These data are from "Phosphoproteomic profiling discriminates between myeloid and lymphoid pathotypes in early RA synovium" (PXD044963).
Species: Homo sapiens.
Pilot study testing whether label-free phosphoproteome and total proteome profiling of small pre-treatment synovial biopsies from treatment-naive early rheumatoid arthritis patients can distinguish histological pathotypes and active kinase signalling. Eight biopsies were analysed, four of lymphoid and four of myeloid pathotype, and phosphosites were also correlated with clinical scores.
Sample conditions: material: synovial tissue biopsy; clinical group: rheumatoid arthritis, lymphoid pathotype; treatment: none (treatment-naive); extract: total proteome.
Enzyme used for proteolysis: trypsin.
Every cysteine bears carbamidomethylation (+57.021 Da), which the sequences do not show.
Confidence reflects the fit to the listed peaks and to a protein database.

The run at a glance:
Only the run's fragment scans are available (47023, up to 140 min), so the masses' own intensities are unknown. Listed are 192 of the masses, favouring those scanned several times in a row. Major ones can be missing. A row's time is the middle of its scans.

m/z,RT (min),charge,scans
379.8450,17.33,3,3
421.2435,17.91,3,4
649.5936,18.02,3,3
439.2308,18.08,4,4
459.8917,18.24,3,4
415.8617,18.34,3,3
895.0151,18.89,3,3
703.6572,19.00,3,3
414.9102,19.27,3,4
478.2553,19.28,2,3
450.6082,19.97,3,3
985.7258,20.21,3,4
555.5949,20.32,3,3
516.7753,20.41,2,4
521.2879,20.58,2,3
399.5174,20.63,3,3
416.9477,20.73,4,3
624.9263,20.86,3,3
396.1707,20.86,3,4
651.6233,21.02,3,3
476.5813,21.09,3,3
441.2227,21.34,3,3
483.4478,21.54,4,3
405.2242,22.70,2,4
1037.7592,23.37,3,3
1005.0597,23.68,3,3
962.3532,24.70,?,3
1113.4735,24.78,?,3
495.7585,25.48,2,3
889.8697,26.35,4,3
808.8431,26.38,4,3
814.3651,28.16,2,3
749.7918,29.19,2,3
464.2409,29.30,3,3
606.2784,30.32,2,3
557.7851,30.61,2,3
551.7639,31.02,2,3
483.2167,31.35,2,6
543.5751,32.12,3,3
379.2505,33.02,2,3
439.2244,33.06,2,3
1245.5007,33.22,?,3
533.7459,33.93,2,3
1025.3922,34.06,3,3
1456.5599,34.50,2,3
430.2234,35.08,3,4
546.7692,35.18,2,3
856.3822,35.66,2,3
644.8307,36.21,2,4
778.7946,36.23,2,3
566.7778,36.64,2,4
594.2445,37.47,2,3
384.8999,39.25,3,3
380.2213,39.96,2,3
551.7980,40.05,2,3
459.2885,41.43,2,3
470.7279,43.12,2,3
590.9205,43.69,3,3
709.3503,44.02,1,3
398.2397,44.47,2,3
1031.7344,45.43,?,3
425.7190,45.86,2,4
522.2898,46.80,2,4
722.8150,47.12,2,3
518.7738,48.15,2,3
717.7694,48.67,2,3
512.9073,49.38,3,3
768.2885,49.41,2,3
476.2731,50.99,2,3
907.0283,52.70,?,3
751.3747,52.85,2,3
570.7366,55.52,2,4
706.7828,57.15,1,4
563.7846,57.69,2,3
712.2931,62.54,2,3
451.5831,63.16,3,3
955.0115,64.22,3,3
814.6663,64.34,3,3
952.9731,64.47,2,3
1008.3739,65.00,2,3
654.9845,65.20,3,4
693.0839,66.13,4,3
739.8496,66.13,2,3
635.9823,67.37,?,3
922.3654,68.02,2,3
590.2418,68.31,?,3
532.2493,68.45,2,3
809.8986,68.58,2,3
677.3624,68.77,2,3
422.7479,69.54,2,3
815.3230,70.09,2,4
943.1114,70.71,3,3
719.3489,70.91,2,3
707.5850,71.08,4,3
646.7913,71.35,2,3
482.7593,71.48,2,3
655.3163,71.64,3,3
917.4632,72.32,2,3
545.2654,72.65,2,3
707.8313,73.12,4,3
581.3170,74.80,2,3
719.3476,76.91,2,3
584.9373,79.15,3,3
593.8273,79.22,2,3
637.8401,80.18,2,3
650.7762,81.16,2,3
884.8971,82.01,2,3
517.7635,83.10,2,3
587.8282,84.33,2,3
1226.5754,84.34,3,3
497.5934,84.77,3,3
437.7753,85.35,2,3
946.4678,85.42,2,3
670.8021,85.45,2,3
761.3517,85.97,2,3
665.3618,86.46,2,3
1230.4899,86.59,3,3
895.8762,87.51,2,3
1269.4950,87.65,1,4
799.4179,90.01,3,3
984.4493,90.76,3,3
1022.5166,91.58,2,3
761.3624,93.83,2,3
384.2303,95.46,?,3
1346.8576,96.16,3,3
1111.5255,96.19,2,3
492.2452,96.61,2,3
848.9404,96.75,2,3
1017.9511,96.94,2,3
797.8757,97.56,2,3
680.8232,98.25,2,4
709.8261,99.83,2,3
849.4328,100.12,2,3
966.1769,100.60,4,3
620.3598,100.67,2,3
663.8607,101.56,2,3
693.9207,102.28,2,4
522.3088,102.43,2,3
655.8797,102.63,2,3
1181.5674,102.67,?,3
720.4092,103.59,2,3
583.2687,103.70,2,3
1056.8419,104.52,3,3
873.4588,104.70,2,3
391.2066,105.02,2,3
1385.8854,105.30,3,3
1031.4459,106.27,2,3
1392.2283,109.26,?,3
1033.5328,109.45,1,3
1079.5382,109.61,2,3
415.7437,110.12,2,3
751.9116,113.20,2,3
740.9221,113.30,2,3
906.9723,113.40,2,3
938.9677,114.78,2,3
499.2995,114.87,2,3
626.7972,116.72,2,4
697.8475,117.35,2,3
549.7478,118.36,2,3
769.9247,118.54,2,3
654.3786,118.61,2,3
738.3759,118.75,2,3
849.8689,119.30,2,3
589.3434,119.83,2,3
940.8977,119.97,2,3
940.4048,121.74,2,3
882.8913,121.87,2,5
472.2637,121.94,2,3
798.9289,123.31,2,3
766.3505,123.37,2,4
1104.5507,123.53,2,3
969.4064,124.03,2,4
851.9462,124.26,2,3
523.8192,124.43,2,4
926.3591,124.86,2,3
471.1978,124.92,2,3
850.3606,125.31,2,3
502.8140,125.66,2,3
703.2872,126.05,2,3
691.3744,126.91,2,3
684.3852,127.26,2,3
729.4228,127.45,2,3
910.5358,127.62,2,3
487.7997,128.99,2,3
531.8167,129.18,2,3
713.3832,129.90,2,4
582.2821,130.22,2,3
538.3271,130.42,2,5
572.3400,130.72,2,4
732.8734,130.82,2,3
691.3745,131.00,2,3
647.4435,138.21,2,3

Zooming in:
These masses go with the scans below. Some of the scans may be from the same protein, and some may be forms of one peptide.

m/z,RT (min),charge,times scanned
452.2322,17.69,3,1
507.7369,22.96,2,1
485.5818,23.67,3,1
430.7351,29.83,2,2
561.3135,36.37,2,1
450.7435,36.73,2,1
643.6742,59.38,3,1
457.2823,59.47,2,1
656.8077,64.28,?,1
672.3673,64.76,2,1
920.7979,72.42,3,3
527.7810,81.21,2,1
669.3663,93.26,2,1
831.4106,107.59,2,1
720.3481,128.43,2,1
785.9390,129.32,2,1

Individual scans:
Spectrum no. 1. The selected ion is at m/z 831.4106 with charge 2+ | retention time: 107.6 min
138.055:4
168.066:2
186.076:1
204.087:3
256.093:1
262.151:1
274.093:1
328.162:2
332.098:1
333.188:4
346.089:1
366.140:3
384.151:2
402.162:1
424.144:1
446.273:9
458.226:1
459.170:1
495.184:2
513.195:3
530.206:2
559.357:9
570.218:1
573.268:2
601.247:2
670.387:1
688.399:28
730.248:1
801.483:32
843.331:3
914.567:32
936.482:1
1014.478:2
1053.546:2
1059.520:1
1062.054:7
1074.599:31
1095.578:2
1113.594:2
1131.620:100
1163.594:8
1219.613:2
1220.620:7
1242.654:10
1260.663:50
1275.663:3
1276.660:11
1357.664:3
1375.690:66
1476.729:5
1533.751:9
Peak identities: 262.151 is y2 | 333.188 is y3 | 446.273 is y4 | 559.357 is y5 | 688.399 is y6 | 801.483 is y7 | 914.567 is y8 | 1074.599 is y9 | 1131.620 is y10 | 1260.663 is y11 | 1375.690 is y12 | 1476.729 is y13 | 1533.751 is y14 | 402.162 is b5 | 670.387 is y6-H2O | 1242.654 is y11-H2O | 384.151 is b5-H2O | 513.195 is b6-H2O | 570.218 is b7-H2O | 730.248 is b8-H2O | 843.331 is b9-H2O
Proposed sequence: GAGTDEGCLIEILASR, 99%

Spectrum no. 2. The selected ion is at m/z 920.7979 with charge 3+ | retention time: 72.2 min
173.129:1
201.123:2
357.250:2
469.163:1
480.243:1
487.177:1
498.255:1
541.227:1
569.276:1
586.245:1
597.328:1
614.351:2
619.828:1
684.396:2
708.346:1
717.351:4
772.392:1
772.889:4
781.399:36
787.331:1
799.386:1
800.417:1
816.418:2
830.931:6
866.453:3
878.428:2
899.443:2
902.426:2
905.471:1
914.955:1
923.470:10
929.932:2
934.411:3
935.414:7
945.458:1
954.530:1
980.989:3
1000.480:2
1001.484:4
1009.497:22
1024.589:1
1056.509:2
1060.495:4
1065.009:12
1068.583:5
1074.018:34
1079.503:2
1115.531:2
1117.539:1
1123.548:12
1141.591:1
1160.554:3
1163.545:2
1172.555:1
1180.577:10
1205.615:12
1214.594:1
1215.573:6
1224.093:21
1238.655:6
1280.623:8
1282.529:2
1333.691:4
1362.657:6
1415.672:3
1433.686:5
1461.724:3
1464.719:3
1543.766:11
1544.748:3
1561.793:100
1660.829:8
Peak identities: 357.250 is y3 | 684.396 is y6 | 954.530 is y8 | 1068.583 is y9 | 1333.691 is y11 | 1464.719 is y12 | 1561.793 is y13 | 781.399 is y13²⁺ | 830.931 is y14²⁺ | 866.453 is y15²⁺ | 923.470 is y16²⁺ | 980.989 is y17²⁺ | 1009.497 is y18²⁺ | 1074.018 is y19²⁺ | 1123.548 is y20²⁺ | 1180.577 is y21²⁺ | 1224.093 is y22²⁺ | 1280.623 is y23²⁺ | 201.123 is b2 | 614.351 is b6 | 800.417 is b8 | 1543.766 is y13-H2O | 1544.748 is y13-NH3 | 772.392 is y13-H2O²⁺ | 772.889 is y13-NH3²⁺ | 914.955 is y16-NH3²⁺ | 1000.480 is y18-H2O²⁺ | 1065.009 is y19-H2O²⁺ | 1215.573 is y22-NH3²⁺ | 498.255 is b5-NH3 | 597.328 is b6-NH3 | 173.129 is a2
Proposed sequence: SLLSNVEGDNAVPMQHNNRPTQ(+0.98)PLK, 85% / SLLSNVEGDNAVPMQHNN(+0.98)RPTQPLK, 5%
These differ only in where the modification sits.

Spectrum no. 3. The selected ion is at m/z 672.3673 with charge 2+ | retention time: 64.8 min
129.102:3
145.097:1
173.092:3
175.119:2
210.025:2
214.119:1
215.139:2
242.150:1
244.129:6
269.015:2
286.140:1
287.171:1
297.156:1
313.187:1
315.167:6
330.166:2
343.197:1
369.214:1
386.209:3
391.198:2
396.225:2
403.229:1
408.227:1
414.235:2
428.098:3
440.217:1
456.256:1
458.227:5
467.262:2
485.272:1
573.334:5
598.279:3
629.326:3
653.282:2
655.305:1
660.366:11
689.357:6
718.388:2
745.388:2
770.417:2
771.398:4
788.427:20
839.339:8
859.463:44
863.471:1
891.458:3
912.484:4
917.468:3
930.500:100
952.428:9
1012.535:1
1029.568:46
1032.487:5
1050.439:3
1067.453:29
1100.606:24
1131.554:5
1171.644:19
Peak identities: 175.119 is y1 | 403.229 is y3 | 573.334 is y5 | 660.366 is y6 | 788.427 is y7 | 859.463 is y8 | 930.500 is y9 | 1029.568 is y10 | 1100.606 is y11 | 1171.644 is y12 | 173.092 is b2 | 244.129 is b3 | 315.167 is b4 | 414.235 is b5 | 485.272 is b6 | 771.398 is b9 | 770.417 is y7-H2O | 912.484 is y9-H2O | 1012.535 is y10-NH3 | 297.156 is b4-H2O | 396.225 is b5-H2O | 467.262 is b6-H2O | 145.097 is a2 | 287.171 is a4 | 214.119 is int(AAA) | 242.150 is int(AAV) | 313.187 is int(AAAV)
Proposed sequence: TAAAVAAQSGILDR, 99%

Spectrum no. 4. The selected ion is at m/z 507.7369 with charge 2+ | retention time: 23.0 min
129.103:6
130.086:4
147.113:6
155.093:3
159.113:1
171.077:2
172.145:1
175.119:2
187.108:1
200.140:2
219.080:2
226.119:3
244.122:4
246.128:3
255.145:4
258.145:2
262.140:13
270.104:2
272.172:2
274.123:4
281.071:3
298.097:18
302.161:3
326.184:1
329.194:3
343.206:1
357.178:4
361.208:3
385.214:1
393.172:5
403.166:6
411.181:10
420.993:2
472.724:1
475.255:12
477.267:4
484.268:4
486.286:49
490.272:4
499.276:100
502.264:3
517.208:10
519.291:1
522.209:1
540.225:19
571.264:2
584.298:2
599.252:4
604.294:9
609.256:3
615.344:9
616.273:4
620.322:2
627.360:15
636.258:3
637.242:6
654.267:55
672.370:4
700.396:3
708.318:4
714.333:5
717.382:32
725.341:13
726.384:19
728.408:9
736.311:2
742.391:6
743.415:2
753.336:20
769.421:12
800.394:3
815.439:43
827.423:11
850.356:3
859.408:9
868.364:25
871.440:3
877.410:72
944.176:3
Peak identities: 147.113 is y1 | 262.140 is y2 | 361.208 is y3 | 475.255 is y4 | 604.294 is y5 | 717.382 is y6 | 877.410 is y7 | 298.097 is b2 | 411.181 is b3 | 540.225 is b4 | 654.267 is b5 | 753.336 is b6 | 868.364 is b7 | 129.103 is y1-H2O | 130.086 is y1-NH3 | 393.172 is b3-H2O | 522.209 is b4-H2O | 636.258 is b5-H2O | 637.242 is b5-NH3 | 736.311 is b6-NH3 | 850.356 is b7-H2O | 270.104 is a2 | 725.341 is a6 | 246.128 is int(CL-CO) | 274.123 is int(CL) | 357.178 is int(LEN) | 403.166 is int(CLE) | 517.208 is int(CLEN)
Proposed sequence: HCLENVDK, 99%

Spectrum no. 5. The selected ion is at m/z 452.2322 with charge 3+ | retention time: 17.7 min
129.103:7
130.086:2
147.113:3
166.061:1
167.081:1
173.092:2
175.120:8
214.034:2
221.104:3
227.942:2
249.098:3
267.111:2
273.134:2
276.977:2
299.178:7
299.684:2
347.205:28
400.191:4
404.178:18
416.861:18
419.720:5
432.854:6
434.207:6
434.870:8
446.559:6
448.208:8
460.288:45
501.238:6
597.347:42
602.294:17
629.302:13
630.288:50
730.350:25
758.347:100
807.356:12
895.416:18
Peak identities: 175.120 is y1 | 347.205 is y3 | 460.288 is y4 | 597.347 is y5 | 299.178 is y5²⁺ | 400.191 is b3 | 501.238 is b4 | 629.302 is b5 | 758.347 is b6 | 448.208 is b7²⁺ | 730.350 is a6 | 446.559 is p-NH3³⁺ | 173.092 is int(TA) | 267.111 is int(Q(+0.98)H)
Proposed sequence: RENTQQ(+0.98)HITAR, 60% / RENTQ(+0.98)QHITAR, 40%
These differ only in where the modification sits.

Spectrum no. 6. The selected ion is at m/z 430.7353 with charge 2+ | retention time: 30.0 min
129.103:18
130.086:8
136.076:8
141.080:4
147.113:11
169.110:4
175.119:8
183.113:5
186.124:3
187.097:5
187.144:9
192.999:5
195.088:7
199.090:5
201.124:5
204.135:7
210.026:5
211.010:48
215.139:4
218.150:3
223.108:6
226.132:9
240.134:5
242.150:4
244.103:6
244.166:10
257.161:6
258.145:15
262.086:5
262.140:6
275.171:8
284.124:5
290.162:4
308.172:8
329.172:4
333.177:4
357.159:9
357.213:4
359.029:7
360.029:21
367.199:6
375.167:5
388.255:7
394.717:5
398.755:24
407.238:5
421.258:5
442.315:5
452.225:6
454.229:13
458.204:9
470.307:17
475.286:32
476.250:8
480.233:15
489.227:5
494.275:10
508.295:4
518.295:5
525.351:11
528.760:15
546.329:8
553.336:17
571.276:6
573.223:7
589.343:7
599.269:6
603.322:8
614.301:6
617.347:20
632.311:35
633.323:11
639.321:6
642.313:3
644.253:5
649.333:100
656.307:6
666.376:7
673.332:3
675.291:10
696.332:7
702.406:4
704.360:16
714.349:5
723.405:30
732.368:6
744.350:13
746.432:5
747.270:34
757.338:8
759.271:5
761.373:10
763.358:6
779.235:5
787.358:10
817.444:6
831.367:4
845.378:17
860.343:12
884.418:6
Peak identities: 147.113 is y1 | 204.135 is y2 | 367.199 is y3 | 454.229 is y4 | 666.376 is y6 | 723.405 is y7 | 195.088 is b2 | 308.172 is b3 | 407.238 is b4 | 494.275 is b5 | 329.172 is b6²⁺ | 714.349 is b7 | 129.103 is y1-H2O | 130.086 is y1-NH3 | 186.124 is y2-H2O | 290.162 is b3-H2O | 639.321 is b6-H2O | 136.076 is imm Y
Proposed sequence: HGIVSYGK, 90%

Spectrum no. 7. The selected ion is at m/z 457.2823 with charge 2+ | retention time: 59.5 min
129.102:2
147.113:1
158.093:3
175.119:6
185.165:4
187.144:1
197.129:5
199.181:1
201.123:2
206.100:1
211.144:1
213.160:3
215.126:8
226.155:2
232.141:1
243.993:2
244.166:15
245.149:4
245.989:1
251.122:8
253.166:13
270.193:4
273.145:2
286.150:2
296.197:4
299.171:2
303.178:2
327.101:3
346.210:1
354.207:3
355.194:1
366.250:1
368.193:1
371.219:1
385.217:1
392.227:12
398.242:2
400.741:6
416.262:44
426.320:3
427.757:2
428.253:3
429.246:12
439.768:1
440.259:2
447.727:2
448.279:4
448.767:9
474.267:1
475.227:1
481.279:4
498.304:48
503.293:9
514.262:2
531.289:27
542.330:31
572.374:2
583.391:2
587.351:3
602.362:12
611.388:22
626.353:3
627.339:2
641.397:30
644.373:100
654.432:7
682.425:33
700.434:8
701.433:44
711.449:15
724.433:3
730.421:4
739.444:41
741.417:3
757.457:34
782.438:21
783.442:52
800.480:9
Peak identities: 175.119 is y1 | 303.178 is y2 | 416.262 is y3 | 644.373 is y5 | 800.480 is y6 | 400.741 is y6²⁺ | 270.193 is b2 | 498.304 is b4 | 611.388 is b5 | 739.444 is b6 | 158.093 is y1-NH3 | 286.150 is y2-NH3 | 783.442 is y6-NH3 | 392.227 is y6-NH3²⁺ | 253.166 is b2-NH3 | 481.279 is b4-NH3 | 583.391 is a5 | 711.449 is a6 | 448.279 is p-H2O²⁺ | 448.767 is p-NH3²⁺ | 385.217 is int(RVE)
Proposed sequence: LRVELQR, 95%

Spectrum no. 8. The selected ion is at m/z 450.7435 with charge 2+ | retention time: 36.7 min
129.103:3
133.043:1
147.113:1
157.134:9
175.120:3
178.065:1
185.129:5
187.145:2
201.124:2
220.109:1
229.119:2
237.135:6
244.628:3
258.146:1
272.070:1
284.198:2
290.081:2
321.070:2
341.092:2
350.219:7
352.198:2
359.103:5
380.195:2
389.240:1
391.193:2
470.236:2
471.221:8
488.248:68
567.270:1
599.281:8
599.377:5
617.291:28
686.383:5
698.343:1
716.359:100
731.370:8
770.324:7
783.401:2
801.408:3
Peak identities: 175.120 is y1 | 391.193 is y3 | 488.248 is y4 | 244.628 is y4²⁺ | 617.291 is y5 | 716.359 is y6 | 185.129 is b2 | 284.198 is b3 | 470.236 is y4-H2O | 471.221 is y4-NH3 | 599.281 is y5-H2O | 698.343 is y6-H2O | 157.134 is a2 | 201.124 is int(VE-CO) | 229.119 is int(VE)
Proposed sequence: AIVEPSER, 99%

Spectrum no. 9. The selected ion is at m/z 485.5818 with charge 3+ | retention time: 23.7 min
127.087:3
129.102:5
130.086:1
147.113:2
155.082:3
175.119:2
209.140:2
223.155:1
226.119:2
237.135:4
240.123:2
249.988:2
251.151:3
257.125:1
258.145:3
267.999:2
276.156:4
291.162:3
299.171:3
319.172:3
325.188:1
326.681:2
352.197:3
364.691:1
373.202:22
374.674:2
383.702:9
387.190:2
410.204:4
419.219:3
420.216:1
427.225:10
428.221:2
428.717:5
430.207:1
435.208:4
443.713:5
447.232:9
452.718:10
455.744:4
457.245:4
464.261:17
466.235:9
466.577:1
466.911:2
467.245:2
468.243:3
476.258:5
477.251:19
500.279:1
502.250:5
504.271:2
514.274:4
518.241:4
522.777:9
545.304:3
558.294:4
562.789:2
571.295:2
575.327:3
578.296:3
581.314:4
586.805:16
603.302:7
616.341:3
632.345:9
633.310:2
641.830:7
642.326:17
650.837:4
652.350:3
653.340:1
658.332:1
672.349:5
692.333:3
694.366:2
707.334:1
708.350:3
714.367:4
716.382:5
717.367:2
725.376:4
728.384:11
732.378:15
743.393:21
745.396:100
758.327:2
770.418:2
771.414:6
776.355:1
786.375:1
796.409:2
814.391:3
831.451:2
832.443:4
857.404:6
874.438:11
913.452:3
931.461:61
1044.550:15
Peak identities: 175.119 is y1 | 319.172 is y3 | 447.232 is y4 | 575.327 is y5 | 632.345 is y6 | 745.396 is y7 | 373.202 is y7²⁺ | 874.438 is y8 | 931.461 is y9 | 466.235 is y9²⁺ | 1044.550 is y10 | 522.777 is y10²⁺ | 558.294 is y11²⁺ | 586.805 is y12²⁺ | 650.837 is y13²⁺ | 466.577 is y14³⁺ | 155.082 is b2 | 430.207 is y4-NH3 | 364.691 is y7-NH3²⁺ | 428.717 is y8-H2O²⁺ | 913.452 is y9-H2O | 578.296 is y12-NH3²⁺ | 641.830 is y13-H2O²⁺ | 642.326 is y13-NH3²⁺ | 692.333 is b8-H2O | 127.087 is a2 | 226.119 is int(PQ) | 257.125 is int(QGA) | 299.171 is int(P(+15.99)GK) | 466.911 is y14³⁺ 13C | 467.245 is y14³⁺ 13C2
Proposed sequence: GPQGALGEP(+15.99)GKQGSR, 90%

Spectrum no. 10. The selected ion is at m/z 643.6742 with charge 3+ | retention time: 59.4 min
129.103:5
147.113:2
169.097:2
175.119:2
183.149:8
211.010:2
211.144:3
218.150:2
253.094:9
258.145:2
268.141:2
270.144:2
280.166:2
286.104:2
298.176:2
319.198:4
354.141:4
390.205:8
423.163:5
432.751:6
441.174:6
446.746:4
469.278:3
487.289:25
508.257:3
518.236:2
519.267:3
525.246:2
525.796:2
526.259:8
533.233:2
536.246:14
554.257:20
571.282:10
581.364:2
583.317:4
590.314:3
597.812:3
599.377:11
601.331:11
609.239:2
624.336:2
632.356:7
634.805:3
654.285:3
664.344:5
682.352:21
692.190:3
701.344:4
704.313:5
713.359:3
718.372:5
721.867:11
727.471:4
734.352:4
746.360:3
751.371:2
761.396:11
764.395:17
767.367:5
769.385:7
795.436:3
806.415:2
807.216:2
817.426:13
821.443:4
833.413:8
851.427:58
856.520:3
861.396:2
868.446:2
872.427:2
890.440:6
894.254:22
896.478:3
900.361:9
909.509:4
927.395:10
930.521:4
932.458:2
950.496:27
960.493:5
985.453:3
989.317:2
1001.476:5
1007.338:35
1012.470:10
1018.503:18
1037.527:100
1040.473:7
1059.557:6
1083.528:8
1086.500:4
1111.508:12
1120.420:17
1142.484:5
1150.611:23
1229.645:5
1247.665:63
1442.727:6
Peak identities: 147.113 is y1 | 218.150 is y2 | 319.198 is y3 | 487.289 is y5 | 601.331 is y6 | 764.395 is y7 | 851.427 is y8 | 950.496 is y9 | 1037.527 is y10 | 519.267 is y10²⁺ | 1150.611 is y11 | 1247.665 is y12 | 624.336 is y12²⁺ | 896.478 is y17²⁺ | 253.094 is b2 | 354.141 is b3 | 441.174 is b4 | 554.257 is b5 | 682.352 is b6 | 390.205 is b7²⁺ | 446.746 is b8²⁺ | 583.317 is b11²⁺ | 1442.727 is b13 | 721.867 is b13²⁺ | 129.103 is y1-H2O | 469.278 is y5-H2O | 833.413 is y8-H2O | 1229.645 is y12-H2O | 423.163 is b4-H2O | 536.246 is b5-H2O | 664.344 is b6-H2O | 761.396 is b7-H2O | 713.359 is b13-NH3²⁺ | 526.259 is a5 | 169.097 is int(PA) | 183.149 is int(PI-CO) | 211.144 is int(PI) | 270.144 is int(PAT) | 280.166 is int(PIS-H2O) | 298.176 is int(PIS)
Proposed sequence: HDTSLKPISVSYNPATAK, 99%

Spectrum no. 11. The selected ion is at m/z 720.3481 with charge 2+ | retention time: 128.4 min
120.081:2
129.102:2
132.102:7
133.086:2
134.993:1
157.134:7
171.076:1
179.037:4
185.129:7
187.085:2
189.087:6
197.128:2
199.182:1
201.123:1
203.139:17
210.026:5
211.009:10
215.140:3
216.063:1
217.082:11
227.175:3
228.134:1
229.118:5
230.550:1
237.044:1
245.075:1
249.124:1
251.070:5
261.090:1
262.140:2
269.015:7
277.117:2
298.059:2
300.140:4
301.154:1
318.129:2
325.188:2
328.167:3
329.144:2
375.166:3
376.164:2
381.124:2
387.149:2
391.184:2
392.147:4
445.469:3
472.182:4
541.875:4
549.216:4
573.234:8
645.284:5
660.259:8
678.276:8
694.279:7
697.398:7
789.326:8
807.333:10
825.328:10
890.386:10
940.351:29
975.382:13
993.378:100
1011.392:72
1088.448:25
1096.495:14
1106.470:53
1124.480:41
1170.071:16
Peak identities: 132.102 is y1 | 203.139 is y2 | 217.082 is b2 | 318.129 is b3 | 549.216 is b6 | 825.328 is b8 | 940.351 is b9 | 1011.392 is b10 | 1124.480 is b11 | 185.129 is y2-H2O | 387.149 is b4-H2O | 678.276 is b7-H2O | 993.378 is b10-H2O | 1106.470 is b11-H2O | 189.087 is a2 | 199.182 is int(LL-CO) | 227.175 is int(LL) | 245.075 is int(ED) | 249.124 is int(FE-CO) | 277.117 is int(FE) | 392.147 is int(FED) | 120.081 is imm F
Proposed sequence: SETSGSFEDALLAI, 99%

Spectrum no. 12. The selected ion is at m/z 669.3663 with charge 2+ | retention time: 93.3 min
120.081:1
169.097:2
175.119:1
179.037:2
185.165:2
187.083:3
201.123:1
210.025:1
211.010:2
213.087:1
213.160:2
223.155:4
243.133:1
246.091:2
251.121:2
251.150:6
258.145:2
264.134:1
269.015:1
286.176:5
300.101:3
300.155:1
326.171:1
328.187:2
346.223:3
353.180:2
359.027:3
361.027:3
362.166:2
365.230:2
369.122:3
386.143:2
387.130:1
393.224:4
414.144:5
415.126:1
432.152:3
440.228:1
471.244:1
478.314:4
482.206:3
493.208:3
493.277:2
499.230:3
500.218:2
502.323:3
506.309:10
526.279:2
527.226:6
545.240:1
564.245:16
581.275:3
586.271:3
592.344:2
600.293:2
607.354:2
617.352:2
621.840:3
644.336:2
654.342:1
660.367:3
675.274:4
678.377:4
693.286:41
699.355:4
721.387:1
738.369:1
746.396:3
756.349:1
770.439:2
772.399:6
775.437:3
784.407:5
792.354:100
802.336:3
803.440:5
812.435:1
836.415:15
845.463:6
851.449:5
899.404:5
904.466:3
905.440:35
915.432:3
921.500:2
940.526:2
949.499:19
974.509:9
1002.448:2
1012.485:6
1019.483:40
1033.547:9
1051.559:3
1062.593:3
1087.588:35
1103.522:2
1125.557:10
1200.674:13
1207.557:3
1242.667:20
Peak identities: 502.323 is y4 | 617.352 is y5 | 746.396 is y6 | 845.463 is y7 | 974.509 is y8 | 1087.588 is y9 | 1200.674 is y10 | 251.150 is b2 | 493.277 is b4 | 592.344 is b5 | 721.387 is b6 | 836.415 is b7 | 949.499 is b8 | 1062.593 is b9 | 258.145 is y2-H2O | 346.223 is b3-H2O | 223.155 is a2 | 921.500 is a8 | 660.367 is p-H2O²⁺ | 471.244 is int(LEVE)
Proposed sequence: HLLEVEDLLQ(+0.98)K, 98%

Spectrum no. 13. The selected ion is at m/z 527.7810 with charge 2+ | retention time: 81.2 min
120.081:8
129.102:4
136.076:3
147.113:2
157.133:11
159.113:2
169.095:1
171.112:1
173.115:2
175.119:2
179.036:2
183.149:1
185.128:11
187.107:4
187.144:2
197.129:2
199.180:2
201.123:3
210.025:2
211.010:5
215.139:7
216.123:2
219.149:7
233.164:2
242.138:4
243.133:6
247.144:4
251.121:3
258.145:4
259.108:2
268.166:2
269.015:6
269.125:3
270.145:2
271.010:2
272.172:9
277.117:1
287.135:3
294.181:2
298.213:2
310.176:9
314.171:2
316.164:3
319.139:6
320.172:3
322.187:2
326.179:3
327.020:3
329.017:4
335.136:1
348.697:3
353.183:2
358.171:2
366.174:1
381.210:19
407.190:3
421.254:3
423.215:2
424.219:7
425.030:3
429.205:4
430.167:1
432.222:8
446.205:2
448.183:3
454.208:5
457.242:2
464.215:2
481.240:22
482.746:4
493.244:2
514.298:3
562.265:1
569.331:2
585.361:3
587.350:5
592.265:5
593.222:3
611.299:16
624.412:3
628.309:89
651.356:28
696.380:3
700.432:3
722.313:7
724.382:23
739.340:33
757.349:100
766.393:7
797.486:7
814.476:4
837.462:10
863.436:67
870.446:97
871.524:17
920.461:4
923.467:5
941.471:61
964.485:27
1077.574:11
Peak identities: 147.113 is y1 | 310.176 is y2 | 424.219 is y3 | 481.240 is y4 | 628.309 is y5 | 757.349 is y6 | 941.471 is y8 | 185.128 is b2 | 298.213 is b3 | 129.102 is y1-H2O | 407.190 is y3-NH3 | 464.215 is y4-NH3 | 157.133 is a2 | 215.139 is int(IQ(+0.98)-CO) | 243.133 is int(IQ(+0.98)) | 277.117 is int(Q(+0.98)F) | 314.171 is int(AIQ(+0.98)) | 319.139 is int(FGN) | 335.136 is int(GNY) | 448.183 is int(Q(+0.98)FGN) | 120.081 is imm F | 136.076 is imm Y
Proposed sequence: LAIQ(+0.98)FGNYK, 99%

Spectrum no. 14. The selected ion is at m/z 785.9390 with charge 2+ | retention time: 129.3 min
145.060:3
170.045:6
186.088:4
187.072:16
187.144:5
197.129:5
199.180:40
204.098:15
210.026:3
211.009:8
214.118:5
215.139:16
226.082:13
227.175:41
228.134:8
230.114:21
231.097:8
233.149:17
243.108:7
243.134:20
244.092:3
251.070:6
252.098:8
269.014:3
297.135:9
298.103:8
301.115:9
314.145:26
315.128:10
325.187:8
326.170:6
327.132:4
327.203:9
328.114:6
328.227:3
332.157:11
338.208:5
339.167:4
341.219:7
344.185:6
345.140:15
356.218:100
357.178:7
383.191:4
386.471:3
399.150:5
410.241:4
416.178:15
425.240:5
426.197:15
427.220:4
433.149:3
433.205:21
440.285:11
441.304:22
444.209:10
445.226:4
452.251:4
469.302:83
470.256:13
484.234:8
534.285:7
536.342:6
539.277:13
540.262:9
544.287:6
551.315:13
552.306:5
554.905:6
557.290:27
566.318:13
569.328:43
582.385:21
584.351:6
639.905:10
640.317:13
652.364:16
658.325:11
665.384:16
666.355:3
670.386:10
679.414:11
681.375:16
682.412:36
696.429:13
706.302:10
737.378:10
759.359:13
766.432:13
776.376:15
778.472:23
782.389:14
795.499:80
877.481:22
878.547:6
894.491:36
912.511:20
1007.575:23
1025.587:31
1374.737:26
Peak identities: 204.098 is y2 | 332.157 is y3 | 433.205 is y4 | 776.376 is y7 | 227.175 is b2 | 356.218 is b3 | 469.302 is b4 | 582.385 is b5 | 696.429 is b6 | 795.499 is b7 | 1025.587 is b9 | 186.088 is y2-H2O | 187.072 is y2-NH3 | 314.145 is y3-H2O | 315.128 is y3-NH3 | 416.178 is y4-NH3 | 759.359 is y7-NH3 | 338.208 is b3-H2O | 778.472 is b7-NH3 | 1007.575 is b9-H2O | 199.180 is a2 | 328.227 is a3 | 441.304 is a4 | 187.144 is int(LT-CO) | 197.129 is int(LT-H2O) | 214.118 is int(NV) | 215.139 is int(LT) | 228.134 is int(LN) | 230.114 is int(TQ) | 231.097 is int(TE) | 243.108 is int(QN) | 243.134 is int(IE) | 327.203 is int(LNV) | 341.219 is int(LLN) | 440.285 is int(LLNV) | 444.209 is int(NVTE) | 445.226 is int(TELT)
Proposed sequence: IIELLNVTELTQNA, 99%

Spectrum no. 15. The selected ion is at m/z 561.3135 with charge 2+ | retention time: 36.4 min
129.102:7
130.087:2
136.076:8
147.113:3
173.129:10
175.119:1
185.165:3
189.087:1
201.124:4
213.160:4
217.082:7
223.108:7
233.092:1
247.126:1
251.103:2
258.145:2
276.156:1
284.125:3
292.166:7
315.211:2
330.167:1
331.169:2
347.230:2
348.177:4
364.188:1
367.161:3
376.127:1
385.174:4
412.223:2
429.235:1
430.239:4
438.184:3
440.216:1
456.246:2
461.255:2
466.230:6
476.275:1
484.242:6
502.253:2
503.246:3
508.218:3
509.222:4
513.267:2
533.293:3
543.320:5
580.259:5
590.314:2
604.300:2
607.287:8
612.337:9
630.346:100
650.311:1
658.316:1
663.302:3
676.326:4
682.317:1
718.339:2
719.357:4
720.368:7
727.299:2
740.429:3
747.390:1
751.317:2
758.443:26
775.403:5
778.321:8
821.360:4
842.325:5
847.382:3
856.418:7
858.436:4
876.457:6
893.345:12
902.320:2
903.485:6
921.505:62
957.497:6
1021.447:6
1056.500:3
Peak identities: 147.113 is y1 | 347.230 is y3 | 476.275 is y4 | 533.293 is y5 | 630.346 is y6 | 758.443 is y7 | 921.505 is y8 | 461.255 is y8²⁺ | 201.124 is b2 | 364.188 is b3 | 775.403 is b7 | 876.457 is b8 | 129.102 is y1-H2O | 130.087 is y1-NH3 | 258.145 is y5-H2O²⁺ | 612.337 is y6-H2O | 740.429 is y7-H2O | 858.436 is b8-H2O | 957.497 is b9-H2O | 173.129 is a2 | 284.125 is int(PGQ(+0.98)) | 292.166 is int(YK) | 330.167 is int(Q(+0.98)TV) | 385.174 is int(PGQ(+0.98)T) | 484.242 is int(PGQ(+0.98)TV) | 136.076 is imm Y
Proposed sequence: SIYKPGQ(+0.98)TVK, 99%

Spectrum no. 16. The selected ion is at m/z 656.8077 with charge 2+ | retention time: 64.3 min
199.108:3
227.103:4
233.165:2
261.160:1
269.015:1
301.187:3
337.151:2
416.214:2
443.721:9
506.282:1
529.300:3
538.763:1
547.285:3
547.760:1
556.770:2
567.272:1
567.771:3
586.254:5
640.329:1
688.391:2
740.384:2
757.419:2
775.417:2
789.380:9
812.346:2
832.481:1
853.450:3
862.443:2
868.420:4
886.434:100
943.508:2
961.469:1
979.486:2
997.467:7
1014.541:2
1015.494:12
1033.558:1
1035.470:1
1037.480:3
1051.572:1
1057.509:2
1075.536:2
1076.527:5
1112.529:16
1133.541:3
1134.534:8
Peak identities: 301.187 is y3 | 416.214 is y4 | 529.300 is y5 | 789.380 is y7 | 886.434 is y8 | 443.721 is y8²⁺ | 1112.529 is y10 | 556.770 is y10²⁺ | 640.329 is y6-H2O | 868.420 is y8-H2O | 997.467 is y9-H2O | 547.760 is y10-H2O²⁺ | 199.108 is int(PE-CO) | 227.103 is int(PE) | 586.254 is int(PMELD)
Proposed sequence: EAPEPMELDGPK, 99%

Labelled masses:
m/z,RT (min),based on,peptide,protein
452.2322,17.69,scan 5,RENTQQ(+0.98)HITAR (site uncertain),CTSG
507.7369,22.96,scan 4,HCLENVDK,SPTB (or a close relative)
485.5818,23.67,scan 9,GPQGALGEP(+15.99)GKQGSR,COL6A2
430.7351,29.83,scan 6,HGIVSYGK,CTSG
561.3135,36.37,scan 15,SIYKPGQ(+0.98)TVK,A2M
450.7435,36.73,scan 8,AIVEPSER,SQOR
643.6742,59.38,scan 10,HDTSLKPISVSYNPATAK,CA1
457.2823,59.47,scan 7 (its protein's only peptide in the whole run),LRVELQR,LZTS2 (or a close relative) (rests on one peptide)
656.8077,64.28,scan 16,EAPEPMELDGPK,STAT1
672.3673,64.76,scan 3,TAAAVAAQSGILDR,SQOR
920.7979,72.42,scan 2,SLLSNVEGDNAVPMQHNNRPTQ(+0.98)PLK (site uncertain),CA1
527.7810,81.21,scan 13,LAIQ(+0.98)FGNYK,BGN
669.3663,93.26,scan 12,HLLEVEDLLQ(+0.98)K,SPTB
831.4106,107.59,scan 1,GAGTDEGCLIEILASR,ANXA4
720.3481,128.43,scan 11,SETSGSFEDALLAI,ANXA4
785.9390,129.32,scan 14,IIELLNVTELTQNA,STAT1

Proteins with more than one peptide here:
- Scans 1 and 11: 2 peptides of Annexin A4 (ANXA4, P09525). These scans cover residues 101-116 and 226-239 of its 319 residues.
- Scans 2 and 10: 2 peptides of Carbonic anhydrase 1 (CA1, P00915). These scans cover residues 41-58 and 229-253 of its 261 residues.
- Scans 3 and 8: 2 peptides of Sulfide:quinone oxidoreductase, mitochondrial (SQOR, Q9Y6N5). These scans cover residues 72-79 and 345-358 of its 450 residues.
- Scans 4 and 12: 2 peptides of Spectrin beta chain, erythrocytic (SPTB, P11277). These scans cover residues 111-118 and 559-569 of its 2137 residues. 1 of the peptides could also come from a close relative.
- Scans 5 and 6: 2 peptides of Cathepsin G (CTSG, P08311). These scans cover residues 82-92 and 212-219 of its 255 residues.
- Scans 14 and 16: 2 peptides of Signal transducer and activator of transcription 1-alpha/beta (STAT1, P42224). These scans cover residues 217-230 and 686-697 of its 750 residues.